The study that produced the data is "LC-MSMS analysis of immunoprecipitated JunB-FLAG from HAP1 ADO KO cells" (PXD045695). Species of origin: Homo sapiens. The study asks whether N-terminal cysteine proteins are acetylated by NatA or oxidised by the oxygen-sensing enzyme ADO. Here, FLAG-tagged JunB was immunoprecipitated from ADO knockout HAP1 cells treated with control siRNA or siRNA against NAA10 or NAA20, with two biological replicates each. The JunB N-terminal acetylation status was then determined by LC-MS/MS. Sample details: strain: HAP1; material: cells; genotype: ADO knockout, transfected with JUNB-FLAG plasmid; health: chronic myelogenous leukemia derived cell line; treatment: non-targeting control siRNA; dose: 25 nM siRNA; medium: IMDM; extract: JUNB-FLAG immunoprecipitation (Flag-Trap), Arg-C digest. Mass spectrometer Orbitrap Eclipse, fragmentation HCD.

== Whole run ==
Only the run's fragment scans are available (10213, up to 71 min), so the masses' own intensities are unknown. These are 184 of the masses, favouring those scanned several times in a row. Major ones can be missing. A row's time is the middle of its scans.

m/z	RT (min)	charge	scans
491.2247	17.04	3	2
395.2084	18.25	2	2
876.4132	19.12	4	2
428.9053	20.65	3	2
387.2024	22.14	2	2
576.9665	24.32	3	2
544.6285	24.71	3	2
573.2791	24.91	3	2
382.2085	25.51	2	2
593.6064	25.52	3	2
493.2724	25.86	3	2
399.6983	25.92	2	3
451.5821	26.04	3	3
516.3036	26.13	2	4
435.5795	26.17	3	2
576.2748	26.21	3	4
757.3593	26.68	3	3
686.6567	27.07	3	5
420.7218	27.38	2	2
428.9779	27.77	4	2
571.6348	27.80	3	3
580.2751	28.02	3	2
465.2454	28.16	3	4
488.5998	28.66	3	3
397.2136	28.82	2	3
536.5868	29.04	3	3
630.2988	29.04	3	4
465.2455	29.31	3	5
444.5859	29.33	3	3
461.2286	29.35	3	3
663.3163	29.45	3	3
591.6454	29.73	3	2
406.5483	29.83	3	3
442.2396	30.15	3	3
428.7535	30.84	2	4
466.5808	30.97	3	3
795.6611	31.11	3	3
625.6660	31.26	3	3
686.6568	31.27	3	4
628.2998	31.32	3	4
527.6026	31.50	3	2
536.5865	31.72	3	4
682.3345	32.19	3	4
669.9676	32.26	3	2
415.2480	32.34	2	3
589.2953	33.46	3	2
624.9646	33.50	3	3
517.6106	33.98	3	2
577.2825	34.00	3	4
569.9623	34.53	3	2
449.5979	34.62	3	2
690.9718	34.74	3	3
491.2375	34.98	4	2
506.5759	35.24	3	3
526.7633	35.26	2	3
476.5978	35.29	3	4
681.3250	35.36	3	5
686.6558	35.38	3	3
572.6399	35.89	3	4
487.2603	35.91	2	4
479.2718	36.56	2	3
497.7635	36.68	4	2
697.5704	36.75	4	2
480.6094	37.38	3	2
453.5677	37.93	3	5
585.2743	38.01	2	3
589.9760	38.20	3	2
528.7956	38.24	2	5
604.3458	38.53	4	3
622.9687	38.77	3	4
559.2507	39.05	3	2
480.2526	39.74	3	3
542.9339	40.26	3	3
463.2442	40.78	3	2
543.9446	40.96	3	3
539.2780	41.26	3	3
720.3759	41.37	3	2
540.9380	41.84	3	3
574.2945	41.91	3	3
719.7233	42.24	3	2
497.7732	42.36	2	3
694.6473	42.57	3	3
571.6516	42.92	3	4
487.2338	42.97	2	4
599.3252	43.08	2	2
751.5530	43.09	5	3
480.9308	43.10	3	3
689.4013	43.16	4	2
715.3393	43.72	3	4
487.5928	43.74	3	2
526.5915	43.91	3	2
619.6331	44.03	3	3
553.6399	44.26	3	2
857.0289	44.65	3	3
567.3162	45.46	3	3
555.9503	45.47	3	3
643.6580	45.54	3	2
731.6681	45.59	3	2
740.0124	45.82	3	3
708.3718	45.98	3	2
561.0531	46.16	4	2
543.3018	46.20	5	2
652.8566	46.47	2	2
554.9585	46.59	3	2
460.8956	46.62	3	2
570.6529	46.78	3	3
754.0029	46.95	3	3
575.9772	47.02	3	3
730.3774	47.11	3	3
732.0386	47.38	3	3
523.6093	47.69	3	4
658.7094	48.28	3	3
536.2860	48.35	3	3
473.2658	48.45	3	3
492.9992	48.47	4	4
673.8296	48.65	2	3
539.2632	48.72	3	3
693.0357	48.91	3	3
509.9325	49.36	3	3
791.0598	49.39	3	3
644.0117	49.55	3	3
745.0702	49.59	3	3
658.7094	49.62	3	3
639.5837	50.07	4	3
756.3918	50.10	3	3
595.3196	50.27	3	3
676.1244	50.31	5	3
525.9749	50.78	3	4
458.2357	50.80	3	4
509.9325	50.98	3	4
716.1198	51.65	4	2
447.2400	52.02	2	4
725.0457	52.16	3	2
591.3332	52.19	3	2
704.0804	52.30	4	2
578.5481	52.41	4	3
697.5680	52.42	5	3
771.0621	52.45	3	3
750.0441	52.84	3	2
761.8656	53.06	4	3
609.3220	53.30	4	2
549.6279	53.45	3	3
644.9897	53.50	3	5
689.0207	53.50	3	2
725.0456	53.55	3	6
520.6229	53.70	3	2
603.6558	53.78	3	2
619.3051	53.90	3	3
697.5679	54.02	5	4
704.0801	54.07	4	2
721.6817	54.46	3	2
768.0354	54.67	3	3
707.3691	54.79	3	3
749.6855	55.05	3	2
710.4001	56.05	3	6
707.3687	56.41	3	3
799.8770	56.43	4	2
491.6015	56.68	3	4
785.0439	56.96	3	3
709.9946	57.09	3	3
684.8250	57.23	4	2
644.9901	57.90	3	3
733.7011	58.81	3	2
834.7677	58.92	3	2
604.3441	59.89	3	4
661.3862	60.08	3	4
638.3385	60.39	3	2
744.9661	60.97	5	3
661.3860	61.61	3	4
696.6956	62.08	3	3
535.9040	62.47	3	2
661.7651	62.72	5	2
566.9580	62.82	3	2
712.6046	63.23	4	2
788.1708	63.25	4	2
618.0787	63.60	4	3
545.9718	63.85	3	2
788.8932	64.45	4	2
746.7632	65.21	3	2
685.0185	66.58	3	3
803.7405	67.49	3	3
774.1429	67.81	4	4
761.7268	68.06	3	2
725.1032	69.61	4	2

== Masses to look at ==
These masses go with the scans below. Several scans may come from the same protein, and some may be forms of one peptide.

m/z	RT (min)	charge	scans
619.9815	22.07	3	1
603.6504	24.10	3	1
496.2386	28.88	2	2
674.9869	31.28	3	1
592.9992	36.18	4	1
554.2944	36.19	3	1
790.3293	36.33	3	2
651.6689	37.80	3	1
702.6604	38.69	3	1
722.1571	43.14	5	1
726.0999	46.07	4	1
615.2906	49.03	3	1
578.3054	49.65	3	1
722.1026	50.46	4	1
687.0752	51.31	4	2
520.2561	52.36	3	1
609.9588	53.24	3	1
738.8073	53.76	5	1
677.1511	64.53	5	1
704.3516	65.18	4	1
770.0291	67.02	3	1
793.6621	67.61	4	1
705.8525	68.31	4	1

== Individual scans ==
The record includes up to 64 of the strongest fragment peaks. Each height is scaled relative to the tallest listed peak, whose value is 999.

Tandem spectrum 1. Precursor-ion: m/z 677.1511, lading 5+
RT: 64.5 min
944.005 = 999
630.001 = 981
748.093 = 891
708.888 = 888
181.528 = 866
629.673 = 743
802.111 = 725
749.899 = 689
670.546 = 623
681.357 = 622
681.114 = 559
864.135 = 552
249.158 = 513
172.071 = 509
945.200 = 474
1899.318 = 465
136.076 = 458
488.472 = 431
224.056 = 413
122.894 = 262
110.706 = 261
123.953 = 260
Plausible peptides: unassigned

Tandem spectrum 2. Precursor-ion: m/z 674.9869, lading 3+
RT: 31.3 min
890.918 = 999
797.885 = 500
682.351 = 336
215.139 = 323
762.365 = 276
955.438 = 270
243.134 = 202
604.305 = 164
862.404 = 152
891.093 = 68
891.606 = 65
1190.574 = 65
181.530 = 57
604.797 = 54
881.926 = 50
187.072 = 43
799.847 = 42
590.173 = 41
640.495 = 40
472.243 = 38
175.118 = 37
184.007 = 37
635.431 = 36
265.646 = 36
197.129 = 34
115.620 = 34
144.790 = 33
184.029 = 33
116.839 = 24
Plausible peptides:
- LEGEAC[+57.0215]GVYTPRC[+57.0215]GQGLR (confident, 99%)
Peak annotations: y(16) 2+ at 890.918, y(14) 2+ at 797.885, y(12) 2+ at 682.351, a(2) at 215.139, y(13) 2+ at 762.365, y(17) 2+ at 955.438, b(2) at 243.134, y(10) 2+ at 604.305, y(15) 2+ at 862.404, y(10)-NH3 at 1190.574, int(EG) at 187.072, y(1) at 175.118

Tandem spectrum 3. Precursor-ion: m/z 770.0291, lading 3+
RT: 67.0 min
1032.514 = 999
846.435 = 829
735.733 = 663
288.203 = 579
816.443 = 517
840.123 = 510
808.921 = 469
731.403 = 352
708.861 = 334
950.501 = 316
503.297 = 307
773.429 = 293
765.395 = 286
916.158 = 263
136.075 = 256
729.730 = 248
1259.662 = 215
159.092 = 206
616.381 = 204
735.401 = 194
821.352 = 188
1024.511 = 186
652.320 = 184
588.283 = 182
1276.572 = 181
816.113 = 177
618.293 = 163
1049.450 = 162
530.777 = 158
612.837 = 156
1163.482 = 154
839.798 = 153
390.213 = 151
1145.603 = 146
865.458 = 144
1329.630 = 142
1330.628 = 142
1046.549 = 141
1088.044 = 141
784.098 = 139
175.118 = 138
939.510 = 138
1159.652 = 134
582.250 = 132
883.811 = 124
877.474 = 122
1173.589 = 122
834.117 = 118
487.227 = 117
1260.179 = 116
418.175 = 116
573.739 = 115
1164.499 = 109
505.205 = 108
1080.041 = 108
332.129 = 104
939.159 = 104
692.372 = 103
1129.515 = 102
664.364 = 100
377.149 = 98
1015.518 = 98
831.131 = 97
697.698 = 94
Plausible peptides:
- YPDAKMDPMNIWDDIITNR (confident, 99%)
Peak annotations: y(8) at 1032.514, y(7) at 846.435, y(6) at 731.403, y(4) at 503.297, imm(Y) at 136.075, y(10) at 1259.662, imm(W) at 159.092, y(5) at 616.381, b(7) at 821.352, b(11) at 1276.572, b(9) at 1049.450, b(10) at 1163.482, y(3) at 390.213, y(9) at 1145.603, y(1) at 175.118, b(10) 2+ at 582.250, b(10)-NH3 2+ at 573.739

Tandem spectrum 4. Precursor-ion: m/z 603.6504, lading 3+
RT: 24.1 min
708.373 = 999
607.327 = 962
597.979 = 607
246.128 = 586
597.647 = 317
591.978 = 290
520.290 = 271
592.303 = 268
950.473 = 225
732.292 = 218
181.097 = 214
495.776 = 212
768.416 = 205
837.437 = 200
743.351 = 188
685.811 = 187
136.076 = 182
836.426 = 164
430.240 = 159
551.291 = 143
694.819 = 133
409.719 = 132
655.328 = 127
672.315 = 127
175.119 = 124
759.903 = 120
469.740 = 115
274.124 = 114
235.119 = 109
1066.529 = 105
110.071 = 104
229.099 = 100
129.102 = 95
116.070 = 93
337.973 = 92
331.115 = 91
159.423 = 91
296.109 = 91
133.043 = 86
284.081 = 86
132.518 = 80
Plausible peptides:
- C[+57.0215]IKKLTDNQTSTMIR (confident, 99%)
Peak annotations: y(6) at 708.373, y(5) at 607.327, parent-NH3 3+ at 597.979, a(2) at 246.128, parent-H2O 3+ at 597.647, y(4) at 520.290, y(8) at 950.473, y(13) 2+ at 768.416, y(7) at 836.426, b(7) 2+ at 430.240, b(9) 2+ at 551.291, y(7)-H2O 2+ at 409.719, y(1) at 175.119, y(13)-NH3 2+ at 759.903, b(2) at 274.124, a(1) at 133.043

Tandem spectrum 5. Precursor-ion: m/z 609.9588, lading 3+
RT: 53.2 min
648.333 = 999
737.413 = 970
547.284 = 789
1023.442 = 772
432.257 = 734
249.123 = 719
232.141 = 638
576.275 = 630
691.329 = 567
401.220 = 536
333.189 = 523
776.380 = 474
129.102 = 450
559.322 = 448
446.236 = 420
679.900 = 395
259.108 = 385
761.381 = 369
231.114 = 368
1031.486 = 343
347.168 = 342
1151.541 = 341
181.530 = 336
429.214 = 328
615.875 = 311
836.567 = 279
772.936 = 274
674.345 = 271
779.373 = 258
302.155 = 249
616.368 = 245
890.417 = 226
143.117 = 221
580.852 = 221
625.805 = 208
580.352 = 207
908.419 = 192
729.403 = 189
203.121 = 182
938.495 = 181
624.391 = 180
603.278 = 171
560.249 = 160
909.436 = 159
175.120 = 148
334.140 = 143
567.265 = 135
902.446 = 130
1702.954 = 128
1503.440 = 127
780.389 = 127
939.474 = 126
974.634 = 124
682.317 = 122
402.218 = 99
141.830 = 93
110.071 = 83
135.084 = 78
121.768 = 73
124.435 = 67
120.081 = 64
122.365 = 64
Plausible peptides:
- EFGIMVKDEMTDVTGR (confident, 99%)
Peak annotations: y(6) at 648.333, y(5) at 547.284, y(9) at 1023.442, y(4) at 432.257, a(2) at 249.123, y(2) at 232.141, y(10) 2+ at 576.275, y(12) 2+ at 691.329, int(GIMV) at 401.220, y(3) at 333.189, y(14) 2+ at 776.380, b(2)-H2O at 259.108, b(9)-H2O at 1031.486, y(10) at 1151.541, b(4)-H2O at 429.214, y(7) at 779.373, int(GIM) at 302.155, y(11) 2+ at 625.805, y(8) at 908.419, b(5)-H2O at 560.249, y(1) at 175.120, b(3) at 334.140, y(10)-H2O 2+ at 567.265, b(8)-H2O at 902.446, y(12)-H2O 2+ at 682.317, imm(F) at 120.081
Apparently also in the isolation window: LRLGIAVIHGEAQDAESDLVDGR (4+, m/z 609.32): y(3) at 347.168, y(4) at 446.236, y(5) at 559.322, y(6) at 674.345, y(7) at 761.381

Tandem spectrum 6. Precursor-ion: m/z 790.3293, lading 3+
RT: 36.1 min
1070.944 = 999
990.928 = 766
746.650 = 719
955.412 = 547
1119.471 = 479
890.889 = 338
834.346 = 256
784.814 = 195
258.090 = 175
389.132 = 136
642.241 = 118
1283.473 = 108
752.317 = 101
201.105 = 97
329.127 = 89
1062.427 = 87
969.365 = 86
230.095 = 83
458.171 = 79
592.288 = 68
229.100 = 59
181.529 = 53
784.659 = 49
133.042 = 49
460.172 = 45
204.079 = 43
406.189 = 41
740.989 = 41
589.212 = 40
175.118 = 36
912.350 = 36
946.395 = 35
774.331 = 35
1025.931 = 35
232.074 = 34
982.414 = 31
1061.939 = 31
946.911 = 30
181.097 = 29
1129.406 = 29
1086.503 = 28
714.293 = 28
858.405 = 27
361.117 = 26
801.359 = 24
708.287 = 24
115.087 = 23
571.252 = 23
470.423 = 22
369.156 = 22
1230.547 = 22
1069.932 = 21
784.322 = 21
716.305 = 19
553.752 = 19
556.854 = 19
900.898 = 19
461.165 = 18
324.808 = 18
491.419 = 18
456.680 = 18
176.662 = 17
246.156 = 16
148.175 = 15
Plausible peptides:
- MPC[+57.0215]AELVREPGC[+57.0215]GC[+57.0215]C[+57.0215]SVC[+57.0215]AR (confident, 99%)
Peak annotations: y(18) 2+ at 1070.944, y(17) 2+ at 990.928, y(19) 3+ at 746.650, y(16) 2+ at 955.412, y(19) 2+ at 1119.471, y(15) 2+ at 890.889, y(14) 2+ at 834.346, y(13) 2+ at 784.814, int(PC[+57.0215]) at 258.090, b(3) at 389.132, y(11) 2+ at 642.241, y(11) at 1283.473, y(6) at 752.317, a(2) at 201.105, int(PC[+57.0215]A) at 329.127, y(8) at 969.365, int(PC[+57.0215]-CO) at 230.095, int(PC[+57.0215]AE) at 458.171, y(5) at 592.288, b(2) at 229.100, parent-NH3 3+ at 784.659, imm(C(cam)) at 133.042, b(4) at 460.172, int(C[+57.0215]A-CO) at 204.079, y(3) at 406.189, b(5) at 589.212, y(1) at 175.118, y(7) at 912.350, int(C[+57.0215]A) at 232.074, y(18)-H2O 2+ at 1061.939, y(9) at 1129.406, b(9) at 1086.503, int(C[+57.0215]AE) at 361.117, b(7) at 801.359, int(PC[+57.0215]AEL) at 571.252, parent-H2O 3+ at 784.322, y(7) 2+ at 456.680, y(2) at 246.156

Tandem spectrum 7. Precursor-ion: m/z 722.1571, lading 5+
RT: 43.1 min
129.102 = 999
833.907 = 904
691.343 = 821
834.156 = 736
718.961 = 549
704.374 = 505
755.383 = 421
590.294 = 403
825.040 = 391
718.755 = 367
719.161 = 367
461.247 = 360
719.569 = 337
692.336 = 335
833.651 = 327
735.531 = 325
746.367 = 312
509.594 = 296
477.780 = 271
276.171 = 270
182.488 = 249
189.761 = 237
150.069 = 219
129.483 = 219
Plausible peptides: unidentified

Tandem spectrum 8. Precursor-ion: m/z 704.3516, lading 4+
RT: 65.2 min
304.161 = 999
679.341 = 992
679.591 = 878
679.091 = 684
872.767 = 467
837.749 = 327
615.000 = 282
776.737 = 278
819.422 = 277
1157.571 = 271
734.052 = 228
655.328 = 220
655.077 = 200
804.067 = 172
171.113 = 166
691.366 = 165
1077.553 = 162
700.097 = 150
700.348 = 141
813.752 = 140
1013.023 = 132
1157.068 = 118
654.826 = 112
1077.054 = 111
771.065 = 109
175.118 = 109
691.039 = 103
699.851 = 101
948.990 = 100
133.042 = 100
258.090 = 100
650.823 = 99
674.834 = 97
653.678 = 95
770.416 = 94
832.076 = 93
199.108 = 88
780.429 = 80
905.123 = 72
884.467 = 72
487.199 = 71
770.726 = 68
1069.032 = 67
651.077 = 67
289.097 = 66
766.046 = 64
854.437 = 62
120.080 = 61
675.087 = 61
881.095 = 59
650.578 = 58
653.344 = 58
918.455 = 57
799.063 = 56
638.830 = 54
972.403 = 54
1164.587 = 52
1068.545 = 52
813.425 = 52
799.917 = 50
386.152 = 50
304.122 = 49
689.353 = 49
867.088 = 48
Plausible peptides:
- TPC[+57.0215]QQELDQVLERISTMRLPDER (probable, 90%)
Peak annotations: y(2) at 304.161, y(22) 4+ iso1 at 679.341, y(22) 4+ iso2 at 679.591, y(22) 4+ at 679.091, y(21) 3+ at 872.767, b(21) 3+ at 837.749, y(15) 3+ at 615.000, y(19) 3+ at 776.737, y(20) 3+ at 819.422, y(18) 3+ at 734.052, y(21) 4+ iso2 at 655.328, y(21) 4+ iso1 at 655.077, a(2) at 171.113, parent-NH3 4+ at 700.097, parent-NH3 4+ iso1 at 700.348, y(21) 4+ at 654.826, y(1) at 175.118, y(17) 3+ at 691.039, parent-H2O 4+ at 699.851, imm(C(cam)) at 133.042, y(16) 3+ iso1 at 653.678, b(2) at 199.108, y(22) 3+ at 905.123, b(4) at 487.199, y(16) 3+ at 653.344, b(8) at 972.403, y(13)-NH3 2+ at 799.917, int(PC[+57.0215]Q) at 386.152

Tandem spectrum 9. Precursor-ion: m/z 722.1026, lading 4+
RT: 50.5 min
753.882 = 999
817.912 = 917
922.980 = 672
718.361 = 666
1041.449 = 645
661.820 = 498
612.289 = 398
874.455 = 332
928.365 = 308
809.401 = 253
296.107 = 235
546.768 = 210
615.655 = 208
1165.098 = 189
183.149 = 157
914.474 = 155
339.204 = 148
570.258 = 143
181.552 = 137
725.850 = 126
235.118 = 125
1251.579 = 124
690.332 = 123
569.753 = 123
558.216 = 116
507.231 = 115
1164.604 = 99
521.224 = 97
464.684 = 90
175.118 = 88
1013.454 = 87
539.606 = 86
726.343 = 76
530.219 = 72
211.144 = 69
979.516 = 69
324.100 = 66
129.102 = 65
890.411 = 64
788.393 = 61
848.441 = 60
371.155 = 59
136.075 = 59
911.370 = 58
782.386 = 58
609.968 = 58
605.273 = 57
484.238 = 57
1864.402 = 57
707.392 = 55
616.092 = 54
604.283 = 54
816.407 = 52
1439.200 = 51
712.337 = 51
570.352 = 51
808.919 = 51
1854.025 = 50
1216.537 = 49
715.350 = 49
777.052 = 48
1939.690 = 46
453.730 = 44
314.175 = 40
Plausible peptides:
- C[+57.0215]YPHPGSELPLQALVMGEGTC[+57.0215]EKRR (confident, 99%)
Peak annotations: y(13) 2+ at 753.882, y(14) 2+ at 817.912, y(16) 2+ at 922.980, y(12) 2+ at 718.361, b(9) at 1041.449, y(11) 2+ at 661.820, y(10) 2+ at 612.289, y(15) 2+ at 874.455, b(8) at 928.365, y(14)-NH3 2+ at 809.401, a(2) at 296.107, y(9) 2+ at 546.768, y(16) 3+ at 615.655, y(21) 2+ iso1 at 1165.098, int(LP-CO) at 183.149, y(16)-NH3 2+ at 914.474, int(PLQ) at 339.204, b(10) 2+ iso1 at 570.258, b(13) 2+ at 725.850, int(PH) at 235.118, b(11) at 1251.579, b(12) 2+ at 690.332, b(10) 2+ at 569.753, b(4) at 558.216, y(21) 2+ at 1164.604, b(9) 2+ at 521.224, b(8) 2+ at 464.684, y(1) at 175.118, a(9) at 1013.454, a(4) at 530.219, int(LP) at 211.144, y(17) 2+ at 979.516, b(2) at 324.100, int(PGSE) at 371.155, imm(Y) at 136.075, b(14) 2+ at 782.386, int(PHPGSE) at 605.273, int(PGSEL) at 484.238, y(4)-H2O at 570.352, y(14)-H2O 2+ at 808.919, y(7) 2+ at 453.730

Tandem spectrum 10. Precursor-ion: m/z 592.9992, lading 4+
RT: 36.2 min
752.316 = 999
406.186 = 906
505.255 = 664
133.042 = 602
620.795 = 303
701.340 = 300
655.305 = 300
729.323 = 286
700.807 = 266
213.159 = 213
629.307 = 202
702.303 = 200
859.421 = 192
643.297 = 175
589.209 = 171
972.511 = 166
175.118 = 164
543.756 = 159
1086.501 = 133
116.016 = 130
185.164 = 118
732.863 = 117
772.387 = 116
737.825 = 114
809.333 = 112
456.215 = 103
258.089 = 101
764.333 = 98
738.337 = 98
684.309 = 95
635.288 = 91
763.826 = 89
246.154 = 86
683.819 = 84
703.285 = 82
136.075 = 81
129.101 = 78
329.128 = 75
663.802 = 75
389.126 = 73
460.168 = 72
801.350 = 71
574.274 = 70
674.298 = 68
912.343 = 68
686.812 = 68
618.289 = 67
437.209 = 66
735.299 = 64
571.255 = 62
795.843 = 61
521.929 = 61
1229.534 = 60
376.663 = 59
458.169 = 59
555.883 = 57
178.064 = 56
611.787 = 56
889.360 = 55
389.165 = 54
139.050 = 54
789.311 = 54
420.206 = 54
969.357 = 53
Same neutral mass as scan 6, in a different charge state and at about the same time. The peaks in common include that scan's b(7), b(9), y(1), y(2), y(3), y(6), y(7) and y(8).
Plausible peptides:
- MPC[+57.0215]AELVREPGC[+57.0215]GC[+57.0215]C[+57.0215]SVC[+57.0215]AR (probable, 95%)
Peak annotations: y(6) at 752.316, y(3) at 406.186, y(4) at 505.255, imm(C(cam)) at 133.042, b(11) 2+ at 620.795, b(13) 2+ at 729.323, b(12) 2+ at 700.807, int(LV) at 213.159, b(6) at 702.303, b(5) at 589.209, y(1) at 175.118, b(9) 2+ at 543.756, b(9) at 1086.501, int(LV-CO) at 185.164, b(14) 2+ at 809.333, int(PC[+57.0215]) at 258.089, y(2) at 246.154, int(PC[+57.0215]A) at 329.128, b(3) at 389.126, b(4) at 460.168, b(7) at 801.350, y(5)-H2O at 574.274, a(6) at 674.298, y(7) at 912.343, y(6)-NH3 at 735.299, int(PC[+57.0215]AEL) at 571.255, y(6) 2+ at 376.663, int(PC[+57.0215]AE) at 458.169, b(11)-H2O 2+ at 611.787, b(15) 2+ at 889.360, y(3)-NH3 at 389.165, y(8) at 969.357

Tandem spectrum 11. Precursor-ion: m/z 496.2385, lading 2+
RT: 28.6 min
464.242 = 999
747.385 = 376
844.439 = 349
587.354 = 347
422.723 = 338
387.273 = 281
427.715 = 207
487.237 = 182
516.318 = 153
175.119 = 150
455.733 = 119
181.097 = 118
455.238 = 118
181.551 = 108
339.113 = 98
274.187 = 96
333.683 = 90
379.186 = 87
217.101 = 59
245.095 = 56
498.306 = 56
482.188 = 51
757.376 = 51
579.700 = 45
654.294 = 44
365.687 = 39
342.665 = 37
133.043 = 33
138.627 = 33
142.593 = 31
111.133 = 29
Plausible peptides:
- M[+15.9949]PC[+57.0215]AELVR (confident, 99%)
Peak annotations: parent-CH4SO 2+ at 464.242, y(6) at 747.385, y(7) at 844.439, y(5) at 587.354, y(7) 2+ at 422.723, y(3) at 387.273, parent-H2O 2+ at 487.237, y(4) at 516.318, y(1) at 175.119, b(2)-CH4SO at 181.097, y(2) at 274.187, a(2) at 217.101, b(2) at 245.095, y(4)-H2O at 498.306, b(6)-CH4SO at 654.294, y(6)-NH3 2+ at 365.687, imm(C(cam)) at 133.043

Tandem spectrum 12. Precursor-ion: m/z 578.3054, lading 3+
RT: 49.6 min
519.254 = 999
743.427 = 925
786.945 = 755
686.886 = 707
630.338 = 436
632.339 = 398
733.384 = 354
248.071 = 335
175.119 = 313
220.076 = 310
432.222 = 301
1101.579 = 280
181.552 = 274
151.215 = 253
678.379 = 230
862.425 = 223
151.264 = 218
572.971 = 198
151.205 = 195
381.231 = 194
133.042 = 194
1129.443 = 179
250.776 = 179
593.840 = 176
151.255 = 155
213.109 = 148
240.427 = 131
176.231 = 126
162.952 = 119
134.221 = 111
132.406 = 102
Plausible peptides:
- C[+57.0215]SLLRLQETLSAADR (confident, 99%)
Peak annotations: y(5) at 519.254, b(6) at 743.427, y(14) 2+ at 786.945, y(12) 2+ at 686.886, b(5) at 630.338, y(6) at 632.339, y(7) at 733.384, b(2) at 248.071, y(1) at 175.119, a(2) at 220.076, y(4) at 432.222, b(9) at 1101.579, y(12)-NH3 2+ at 678.379, y(8) at 862.425, a(1) at 133.042

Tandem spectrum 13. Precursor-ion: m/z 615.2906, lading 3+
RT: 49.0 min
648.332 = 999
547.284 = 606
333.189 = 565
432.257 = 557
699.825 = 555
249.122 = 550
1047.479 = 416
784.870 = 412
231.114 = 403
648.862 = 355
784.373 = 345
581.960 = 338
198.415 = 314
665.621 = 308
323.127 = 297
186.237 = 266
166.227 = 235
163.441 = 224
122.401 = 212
Against scan 5, this peptide measures about 16.00 Da heavier. Shared peaks include scan 5's y(3), y(4), y(5) and y(6). Shifted by that mass, divided by the ion's charge: that scan's y(14) 2+ to 784.373.
Plausible peptides:
- EFGIM[+15.9949]VKDEMTDVTGR (likely, 70%)
- EFGIMVKDEM[+15.9949]TDVTGR (unlikely, 20%)
Peak annotations (top candidate): y(6) at 648.332, y(5) at 547.284, y(3) at 333.189, y(4) at 432.257, a(2) at 249.122, b(9)-H2O at 1047.479, y(14) 2+ iso1 at 784.870, y(14) 2+ at 784.373

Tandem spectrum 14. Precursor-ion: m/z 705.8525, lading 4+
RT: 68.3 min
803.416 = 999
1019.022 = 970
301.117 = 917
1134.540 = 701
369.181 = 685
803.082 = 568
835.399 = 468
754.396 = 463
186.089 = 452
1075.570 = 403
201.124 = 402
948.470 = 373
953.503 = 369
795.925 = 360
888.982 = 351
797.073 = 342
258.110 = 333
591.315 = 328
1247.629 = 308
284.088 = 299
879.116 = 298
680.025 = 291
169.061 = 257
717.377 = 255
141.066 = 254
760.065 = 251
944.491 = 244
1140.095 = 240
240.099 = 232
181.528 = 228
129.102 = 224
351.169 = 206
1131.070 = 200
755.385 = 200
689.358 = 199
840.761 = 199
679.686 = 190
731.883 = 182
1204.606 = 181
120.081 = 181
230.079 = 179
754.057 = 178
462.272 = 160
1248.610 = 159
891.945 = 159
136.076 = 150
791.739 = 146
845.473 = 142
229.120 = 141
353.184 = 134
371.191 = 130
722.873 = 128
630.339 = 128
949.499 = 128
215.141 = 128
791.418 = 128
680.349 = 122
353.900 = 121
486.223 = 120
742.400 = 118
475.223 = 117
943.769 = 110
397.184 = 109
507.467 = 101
Plausible peptides:
- ANDLEQIMESVKSKIGELEDESLSR (confident, 99%)
Peak annotations: y(21) 3+ iso1 at 803.416, y(18) 2+ at 1019.022, b(3) at 301.117, y(10) at 1134.540, y(21) 3+ at 803.082, y(7) at 835.399, b(2) at 186.089, y(19) 2+ at 1075.570, int(SL) at 201.124, y(8) at 948.470, y(17) 2+ at 953.503, y(14) 2+ at 795.925, y(16) 2+ at 888.982, int(EQ) at 258.110, y(5) at 591.315, y(11) at 1247.629, b(3)-NH3 at 284.088, y(23) 3+ at 879.116, y(18) 3+ iso1 at 680.025, b(2)-NH3 at 169.061, y(19) 3+ at 717.377, y(20) 3+ at 760.065, y(17)-H2O 2+ at 944.491, int(EQ-H2O) at 240.099, y(20)-NH3 2+ at 1131.070, y(22) 3+ at 840.761, y(18) 3+ at 679.686, y(13) 2+ at 731.883, int(ND) at 230.079, y(4) at 462.272, y(15) 2+ at 845.473, int(DL) at 229.120, y(13)-H2O 2+ at 722.873, int(DLEQ) at 486.223

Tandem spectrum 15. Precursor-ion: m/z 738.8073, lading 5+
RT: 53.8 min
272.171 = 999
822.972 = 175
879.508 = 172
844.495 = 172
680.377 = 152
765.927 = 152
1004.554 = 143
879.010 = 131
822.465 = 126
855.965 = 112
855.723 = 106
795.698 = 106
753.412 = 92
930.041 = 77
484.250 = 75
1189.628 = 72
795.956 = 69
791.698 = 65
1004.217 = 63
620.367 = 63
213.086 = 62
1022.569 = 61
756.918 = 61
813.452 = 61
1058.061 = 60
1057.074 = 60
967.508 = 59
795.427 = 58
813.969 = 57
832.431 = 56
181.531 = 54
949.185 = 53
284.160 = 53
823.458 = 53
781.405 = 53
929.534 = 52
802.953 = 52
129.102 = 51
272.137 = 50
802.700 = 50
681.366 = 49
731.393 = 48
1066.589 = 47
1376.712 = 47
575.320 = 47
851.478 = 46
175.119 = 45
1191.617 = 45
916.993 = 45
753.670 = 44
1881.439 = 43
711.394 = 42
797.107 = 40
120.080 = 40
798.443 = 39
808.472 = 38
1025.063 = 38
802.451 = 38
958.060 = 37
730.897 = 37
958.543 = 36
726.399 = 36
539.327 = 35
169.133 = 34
Plausible peptides:
- LTSIKSTTLRVDQSILTGESVSVIKHTDPVPDPR (probable, 90%)
Peak annotations: y(2) at 272.171, b(15) 2+ iso1 at 822.972, b(16) 2+ iso1 at 879.508, y(6) at 680.377, b(14) 2+ at 765.927, b(28) 3+ iso1 at 1004.554, b(16) 2+ at 879.010, b(15) 2+ at 822.465, b(17) 2+ iso1 at 930.041, y(4) at 484.250, b(28) 3+ at 1004.217, int(DP) at 213.086, b(19) 2+ at 1022.569, b(14)-H2O 2+ at 756.918, b(20)-H2O 2+ at 1057.074, y(18) 2+ at 967.508, b(3)-H2O at 284.160, b(17) 2+ at 929.534, y(13) 2+ iso1 at 731.393, y(1) at 175.119, b(18) 2+ at 958.060, y(13) 2+ at 730.897

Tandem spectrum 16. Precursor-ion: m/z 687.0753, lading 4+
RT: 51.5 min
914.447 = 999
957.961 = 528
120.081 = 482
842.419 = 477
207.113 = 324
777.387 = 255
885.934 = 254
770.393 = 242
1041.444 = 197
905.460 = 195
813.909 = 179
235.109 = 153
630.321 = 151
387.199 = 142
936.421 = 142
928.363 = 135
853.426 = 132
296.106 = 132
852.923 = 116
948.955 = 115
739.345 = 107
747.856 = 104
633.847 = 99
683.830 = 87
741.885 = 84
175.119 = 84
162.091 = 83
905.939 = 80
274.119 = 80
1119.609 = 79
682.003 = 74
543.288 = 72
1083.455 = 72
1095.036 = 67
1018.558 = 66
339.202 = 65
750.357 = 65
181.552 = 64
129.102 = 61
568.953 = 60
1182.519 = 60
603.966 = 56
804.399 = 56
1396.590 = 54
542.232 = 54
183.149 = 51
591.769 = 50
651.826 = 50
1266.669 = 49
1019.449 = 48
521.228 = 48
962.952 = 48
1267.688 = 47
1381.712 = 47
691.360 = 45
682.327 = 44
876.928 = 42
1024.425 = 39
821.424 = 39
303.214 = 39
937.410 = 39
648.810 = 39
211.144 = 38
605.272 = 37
Compared with scan 9, the neutral mass is about 140.11 Da lighter. The peaks in common include scan 9's b(8), b(9), b(9) 2+ and y(1). Shifted by that mass, divided by the ion's charge: scan 9's y(10) 2+ to 542.232 (y(9) 2+ here), y(11) 2+ to 591.769 (y(10) 2+ here), y(13) 2+ to 683.830 (y(12) 2+ here), y(14) 2+ to 747.856 (y(13) 2+ here), y(15) 2+ to 804.399 (y(14) 2+ here).
Plausible peptides:
- C[+57.0215]YPHPGSELPLQALVM[+15.9949]GEGTC[+57.0215]EKR (probable, 90%)
Peak annotations: b(9) at 1041.444, y(8) at 936.421, b(8) at 928.363, y(15) 2+ iso1 at 853.426, a(2) at 296.106, y(15) 2+ at 852.923, y(13)-NH3 2+ at 739.345, y(13) 2+ at 747.856, y(12) 2+ at 683.830, y(1) at 175.119, y(9) at 1083.455, int(PLQ) at 339.202, y(6) at 750.357, y(15) 3+ at 568.953, y(10) at 1182.519, y(14) 2+ at 804.399, y(9) 2+ at 542.232, y(10) 2+ at 591.769, y(12)-CH4SO 2+ at 651.826, b(9) 2+ at 521.228, y(2) at 303.214, int(PHPGSE) at 605.272

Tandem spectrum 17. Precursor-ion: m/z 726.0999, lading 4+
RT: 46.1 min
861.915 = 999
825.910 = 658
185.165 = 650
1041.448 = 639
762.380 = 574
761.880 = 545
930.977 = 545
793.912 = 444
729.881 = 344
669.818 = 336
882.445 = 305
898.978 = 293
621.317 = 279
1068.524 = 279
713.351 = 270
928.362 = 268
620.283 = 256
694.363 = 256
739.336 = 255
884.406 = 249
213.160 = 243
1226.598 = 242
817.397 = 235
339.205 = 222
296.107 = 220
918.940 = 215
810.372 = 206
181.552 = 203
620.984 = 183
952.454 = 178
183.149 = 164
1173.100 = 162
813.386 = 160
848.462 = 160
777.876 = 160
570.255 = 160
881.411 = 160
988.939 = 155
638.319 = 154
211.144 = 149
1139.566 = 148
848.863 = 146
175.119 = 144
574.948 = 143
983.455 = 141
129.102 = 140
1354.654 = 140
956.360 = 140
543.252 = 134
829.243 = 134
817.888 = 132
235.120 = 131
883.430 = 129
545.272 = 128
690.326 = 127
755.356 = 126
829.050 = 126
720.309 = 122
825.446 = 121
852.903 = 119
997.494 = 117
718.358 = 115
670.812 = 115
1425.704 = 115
Relative to scan 9, the neutral mass is about 15.99 Da heavier. The peaks in common include that scan's b(8), b(9), b(12) 2+ and y(1). Shifted by that mass, divided by the ion's charge: scan 9's y(10) 2+ to 620.283, y(11) 2+ to 669.818, y(13) 2+ to 761.880, y(14) 2+ to 825.910, y(15) 2+ to 882.445.
Plausible peptides:
- C[+57.0215]YPHPGSELPLQALVM[+15.9949]GEGTC[+57.0215]EKRR (probable, 90%)
Peak annotations: y(14) 2+ at 825.910, b(9) at 1041.448, y(13) 2+ iso1 at 762.380, y(13) 2+ at 761.880, y(16) 2+ at 930.977, y(14)-CH4SO 2+ at 793.912, y(13)-CH4SO 2+ at 729.881, y(11) 2+ at 669.818, y(15) 2+ at 882.445, y(16)-CH4SO 2+ at 898.978, y(16) 3+ iso1 at 621.317, b(8) at 928.362, y(10) 2+ at 620.283, y(14)-NH3 2+ at 817.397, int(PLQ) at 339.205, a(2) at 296.107, y(16) 3+ at 620.984, y(1) at 175.119, b(12) 2+ at 690.326
Apparently also in the isolation window: VIENPAEAQSAALEEGHAWR (3+, m/z 726.69): b(2) at 213.160, y(6) at 755.356, y(7) at 884.406, y(9) at 1068.524, y(10) at 1139.566, y(11) at 1226.598, y(12) at 1354.654

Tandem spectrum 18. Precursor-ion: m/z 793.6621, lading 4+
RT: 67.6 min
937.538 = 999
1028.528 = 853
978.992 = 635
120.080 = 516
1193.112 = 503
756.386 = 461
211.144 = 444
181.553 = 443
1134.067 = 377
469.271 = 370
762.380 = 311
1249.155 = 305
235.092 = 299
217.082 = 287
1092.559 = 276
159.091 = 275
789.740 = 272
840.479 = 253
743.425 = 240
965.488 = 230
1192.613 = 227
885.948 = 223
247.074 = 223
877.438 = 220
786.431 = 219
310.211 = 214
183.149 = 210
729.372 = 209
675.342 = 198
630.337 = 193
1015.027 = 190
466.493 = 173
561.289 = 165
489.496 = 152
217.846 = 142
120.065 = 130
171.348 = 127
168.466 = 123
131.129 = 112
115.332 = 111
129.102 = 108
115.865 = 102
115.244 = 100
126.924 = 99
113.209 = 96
Plausible peptides:
- KNLRESQQLRWDESWVQTVLPLVMDT (probable, 90%)
Peak annotations: b(16) 2+ at 1028.528, b(15) 2+ at 978.992, b(19) 2+ iso1 at 1193.112, b(18)-H2O 2+ at 1134.067, b(18) 3+ at 762.380, b(20) 2+ at 1249.155, y(2) at 235.092, y(2)-H2O at 217.082, b(17) 2+ at 1092.559, imm(W) at 159.091, b(19) 2+ at 1192.613, b(14) 2+ at 885.948, b(14)-NH3 2+ at 877.438, y(6) at 675.342, y(1) at 120.065

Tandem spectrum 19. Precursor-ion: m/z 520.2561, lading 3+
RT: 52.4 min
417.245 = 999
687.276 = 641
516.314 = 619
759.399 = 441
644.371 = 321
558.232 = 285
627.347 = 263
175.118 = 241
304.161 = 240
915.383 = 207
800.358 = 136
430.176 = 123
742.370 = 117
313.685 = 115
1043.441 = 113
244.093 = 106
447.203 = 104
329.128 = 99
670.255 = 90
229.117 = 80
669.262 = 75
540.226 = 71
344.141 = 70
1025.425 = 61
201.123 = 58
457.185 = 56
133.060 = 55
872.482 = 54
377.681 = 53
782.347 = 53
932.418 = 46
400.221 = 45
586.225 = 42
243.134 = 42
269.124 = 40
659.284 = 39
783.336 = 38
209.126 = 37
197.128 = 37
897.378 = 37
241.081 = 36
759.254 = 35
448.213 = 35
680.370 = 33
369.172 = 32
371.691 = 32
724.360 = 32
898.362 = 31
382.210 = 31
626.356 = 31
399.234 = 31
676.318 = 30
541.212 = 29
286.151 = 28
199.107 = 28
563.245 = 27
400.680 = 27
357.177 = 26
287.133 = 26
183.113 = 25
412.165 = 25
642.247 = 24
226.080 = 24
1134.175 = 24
Compared with scan 8, the neutral mass is about 1255.63 Da lighter. Shared peaks include that scan's b(2), y(1) and y(2).
Plausible peptides:
- TPCQQELDQVLER (probable, 95%)
Peak annotations: y(3) at 417.245, b(6) at 687.276, y(4) at 516.314, y(6) at 759.399, y(5) at 644.371, b(5) at 558.232, y(5)-NH3 at 627.347, y(1) at 175.118, y(2) at 304.161, b(8) at 915.383, b(7) at 800.358, b(4) at 430.176, y(6)-NH3 at 742.370, y(5)-H2O 2+ at 313.685, b(9) at 1043.441, int(DQ) at 244.093, int(PCQ) at 329.128, b(6)-NH3 at 670.255, int(LD) at 229.117, b(6)-H2O at 669.262, b(5)-H2O at 540.226, b(9)-H2O at 1025.425, int(LD-CO) at 201.123, int(PCQQ) at 457.185, y(7) at 872.482, b(7)-H2O at 782.347, y(3)-NH3 at 400.221, int(PCQQE) at 586.225, int(EL) at 243.134, a(6) at 659.284, b(7)-NH3 at 783.336, y(3) 2+ at 209.126, b(8)-H2O at 897.378, y(6)-NH3 2+ at 371.691, b(8)-NH3 at 898.362, y(5)-H2O at 626.356, y(3)-H2O at 399.234, y(2)-H2O at 286.151, b(2) at 199.107, int(LDQ) at 357.177, y(2)-NH3 at 287.133, b(4)-H2O at 412.165

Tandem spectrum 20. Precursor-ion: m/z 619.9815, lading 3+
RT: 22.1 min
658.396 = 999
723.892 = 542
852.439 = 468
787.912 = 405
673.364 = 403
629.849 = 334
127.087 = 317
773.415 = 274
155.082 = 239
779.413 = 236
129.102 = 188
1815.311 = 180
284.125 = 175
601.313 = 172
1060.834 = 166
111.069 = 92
Plausible peptides:
- GPEQTSGQTAKDPSVSIR (probable, 90%)
Peak annotations: y(6) at 658.396, y(14) 2+ at 723.892, y(16) 2+ at 852.439, y(15) 2+ at 787.912, y(13) 2+ at 673.364, y(12) 2+ at 629.849, a(2) at 127.087, y(7) at 773.415, b(2) at 155.082, y(15)-NH3 2+ at 779.413, b(3) at 284.125

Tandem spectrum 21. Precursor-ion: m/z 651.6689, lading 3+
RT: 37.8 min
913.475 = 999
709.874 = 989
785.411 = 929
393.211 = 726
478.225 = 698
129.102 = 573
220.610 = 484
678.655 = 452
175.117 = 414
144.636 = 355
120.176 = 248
Plausible peptides:
- TSMSKMFVKGAPEGVIDR (possible, 60%)
- none of these (possible, 40%)
Peak annotations: y(9) at 913.475, y(13) 2+ at 709.874, y(7) at 785.411, y(7) 2+ at 393.211, y(1) at 175.117

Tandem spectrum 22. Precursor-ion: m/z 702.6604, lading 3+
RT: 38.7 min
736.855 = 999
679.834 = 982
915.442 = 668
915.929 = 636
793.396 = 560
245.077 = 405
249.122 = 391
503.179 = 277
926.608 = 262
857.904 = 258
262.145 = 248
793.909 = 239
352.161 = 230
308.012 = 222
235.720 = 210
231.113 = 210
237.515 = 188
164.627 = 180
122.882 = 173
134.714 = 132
Plausible peptides:
- EFDELNPSAQRDAC[+57.0215]LNAR (probable, 90%)
Peak annotations: y(13) 2+ at 736.855, y(12) 2+ at 679.834, y(16) 2+ at 915.442, y(14) 2+ at 793.396, int(DE) at 245.077, a(2) at 249.122, b(4)-H2O at 503.179

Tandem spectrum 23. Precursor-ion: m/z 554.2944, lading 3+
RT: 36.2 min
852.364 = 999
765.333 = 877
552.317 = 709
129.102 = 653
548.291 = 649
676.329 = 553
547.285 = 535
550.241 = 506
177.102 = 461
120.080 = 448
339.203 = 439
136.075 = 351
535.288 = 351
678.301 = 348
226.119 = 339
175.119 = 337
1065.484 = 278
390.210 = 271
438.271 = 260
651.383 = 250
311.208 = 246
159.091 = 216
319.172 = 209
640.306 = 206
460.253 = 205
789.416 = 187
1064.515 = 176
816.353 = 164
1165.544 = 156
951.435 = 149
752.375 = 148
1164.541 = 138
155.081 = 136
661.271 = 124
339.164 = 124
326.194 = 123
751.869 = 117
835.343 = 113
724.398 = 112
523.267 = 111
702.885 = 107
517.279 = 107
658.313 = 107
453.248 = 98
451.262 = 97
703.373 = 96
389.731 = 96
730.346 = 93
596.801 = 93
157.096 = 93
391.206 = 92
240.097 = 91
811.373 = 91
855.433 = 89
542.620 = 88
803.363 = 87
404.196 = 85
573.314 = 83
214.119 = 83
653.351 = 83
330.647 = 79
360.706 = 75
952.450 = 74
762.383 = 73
Plausible peptides:
- QQVLKSGMLESGIDR (confident, 99%)
Peak annotations: parent-H2O 3+ at 548.291, y(6) at 676.329, y(5) at 547.285, y(1) at 175.119, y(4) at 460.253, y(7) at 789.416, y(10) at 1064.515, b(3)-NH3 at 339.164, b(7)-NH3 at 724.398, y(13) 2+ at 702.885, y(6)-H2O at 658.313, b(4)-H2O at 451.262, y(11) 2+ at 596.801, b(2)-NH3 at 240.097, b(8)-NH3 at 855.433, int(KSGM) at 404.196, y(12) 2+ at 653.351
Apparently also in the isolation window: GVPGAIVNVSSQC[+57.0215]SQR (3+, m/z 553.61): b(2) at 157.096, y(3) at 390.210, y(4) at 550.241, y(5) at 678.301, y(6) at 765.333, y(7) at 852.364, y(8) at 951.435, y(9) at 1065.484, y(10) at 1164.541

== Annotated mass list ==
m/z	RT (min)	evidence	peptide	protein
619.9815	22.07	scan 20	GPEQTSGQTAKDPSVSIR	BOD1L1
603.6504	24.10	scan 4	C[+57.0215]IKKLTDNQTSTMIR	AGO2
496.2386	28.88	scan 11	M[+15.9949]PC[+57.0215]AELVR	IGFBP2
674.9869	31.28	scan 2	LEGEAC[+57.0215]GVYTPRC[+57.0215]GQGLR	IGFBP2
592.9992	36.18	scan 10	MPC[+57.0215]AELVREPGC[+57.0215]GC[+57.0215]C[+57.0215]SVC[+57.0215]AR	IGFBP2
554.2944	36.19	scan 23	QQVLKSGMLESGIDR	BOD1L1
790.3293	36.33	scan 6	MPC[+57.0215]AELVREPGC[+57.0215]GC[+57.0215]C[+57.0215]SVC[+57.0215]AR	IGFBP2
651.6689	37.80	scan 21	TSMSKMFVKGAPEGVIDR (uncertain)	ATP2A2, if the peptide is right
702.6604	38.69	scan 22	EFDELNPSAQRDAC[+57.0215]LNAR	ATP2A2
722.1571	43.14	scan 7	no label	-
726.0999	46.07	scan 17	C[+57.0215]YPHPGSELPLQALVM[+15.9949]GEGTC[+57.0215]EKRR	IGFBP2
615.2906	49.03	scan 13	EFGIM[+15.9949]VKDEMTDVTGR (site uncertain)	AGO2
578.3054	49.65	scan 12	C[+57.0215]SLLRLQETLSAADR	PRKDC
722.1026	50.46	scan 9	C[+57.0215]YPHPGSELPLQALVMGEGTC[+57.0215]EKRR	IGFBP2
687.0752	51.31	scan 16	C[+57.0215]YPHPGSELPLQALVM[+15.9949]GEGTC[+57.0215]EKR	IGFBP2
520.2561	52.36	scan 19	TPCQQELDQVLER	IGFBP2
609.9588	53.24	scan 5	EFGIMVKDEMTDVTGR	AGO2
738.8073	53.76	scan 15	LTSIKSTTLRVDQSILTGESVSVIKHTDPVPDPR	ATP2A2
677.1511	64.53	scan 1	no label	-
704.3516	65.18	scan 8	TPC[+57.0215]QQELDQVLERISTMRLPDER	IGFBP2
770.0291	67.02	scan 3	YPDAKMDPMNIWDDIITNR	PRKDC
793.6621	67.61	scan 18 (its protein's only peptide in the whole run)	KNLRESQQLRWDESWVQTVLPLVMDT	ALG1 (rests on one peptide)
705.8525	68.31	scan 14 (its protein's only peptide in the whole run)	ANDLEQIMESVKSKIGELEDESLSR	CEP70 (rests on one peptide)

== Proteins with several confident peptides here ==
- Scans 2, 6, 8, 9, 10, 11, 16, 17 and 19: 7 peptides of Insulin-like growth factor-binding protein 2 (IGFBP2, P18065). These scans cover residues 73-135 and 225-247 of its 325 residues.
- Scans 3 and 12: 2 peptides of DNA-dependent protein kinase catalytic subunit (PRKDC, P78527). These scans cover residues 10-24 and 3168-3186 of its 4128 residues.
- Scans 4, 5 and 13: 2 peptides of Protein argonaute-2 (AGO2, Q9UKV8). These scans cover residues 352-366 and 396-411 of its 859 residues.
- Scans 15 and 22: 2 peptides of Sarcoplasmic/endoplasmic reticulum calcium ATPase 2 (ATP2A2, P16615). These scans cover residues 165-198 and 656-673 of its 1042 residues. Scan 21 may belong here too.
- Scans 20 and 23: 2 peptides of Biorientation of chromosomes in cell division protein 1-like 1 (BOD1L1, Q8NFC6). These scans cover residues 119-133 and 2507-2524 of its 3051 residues.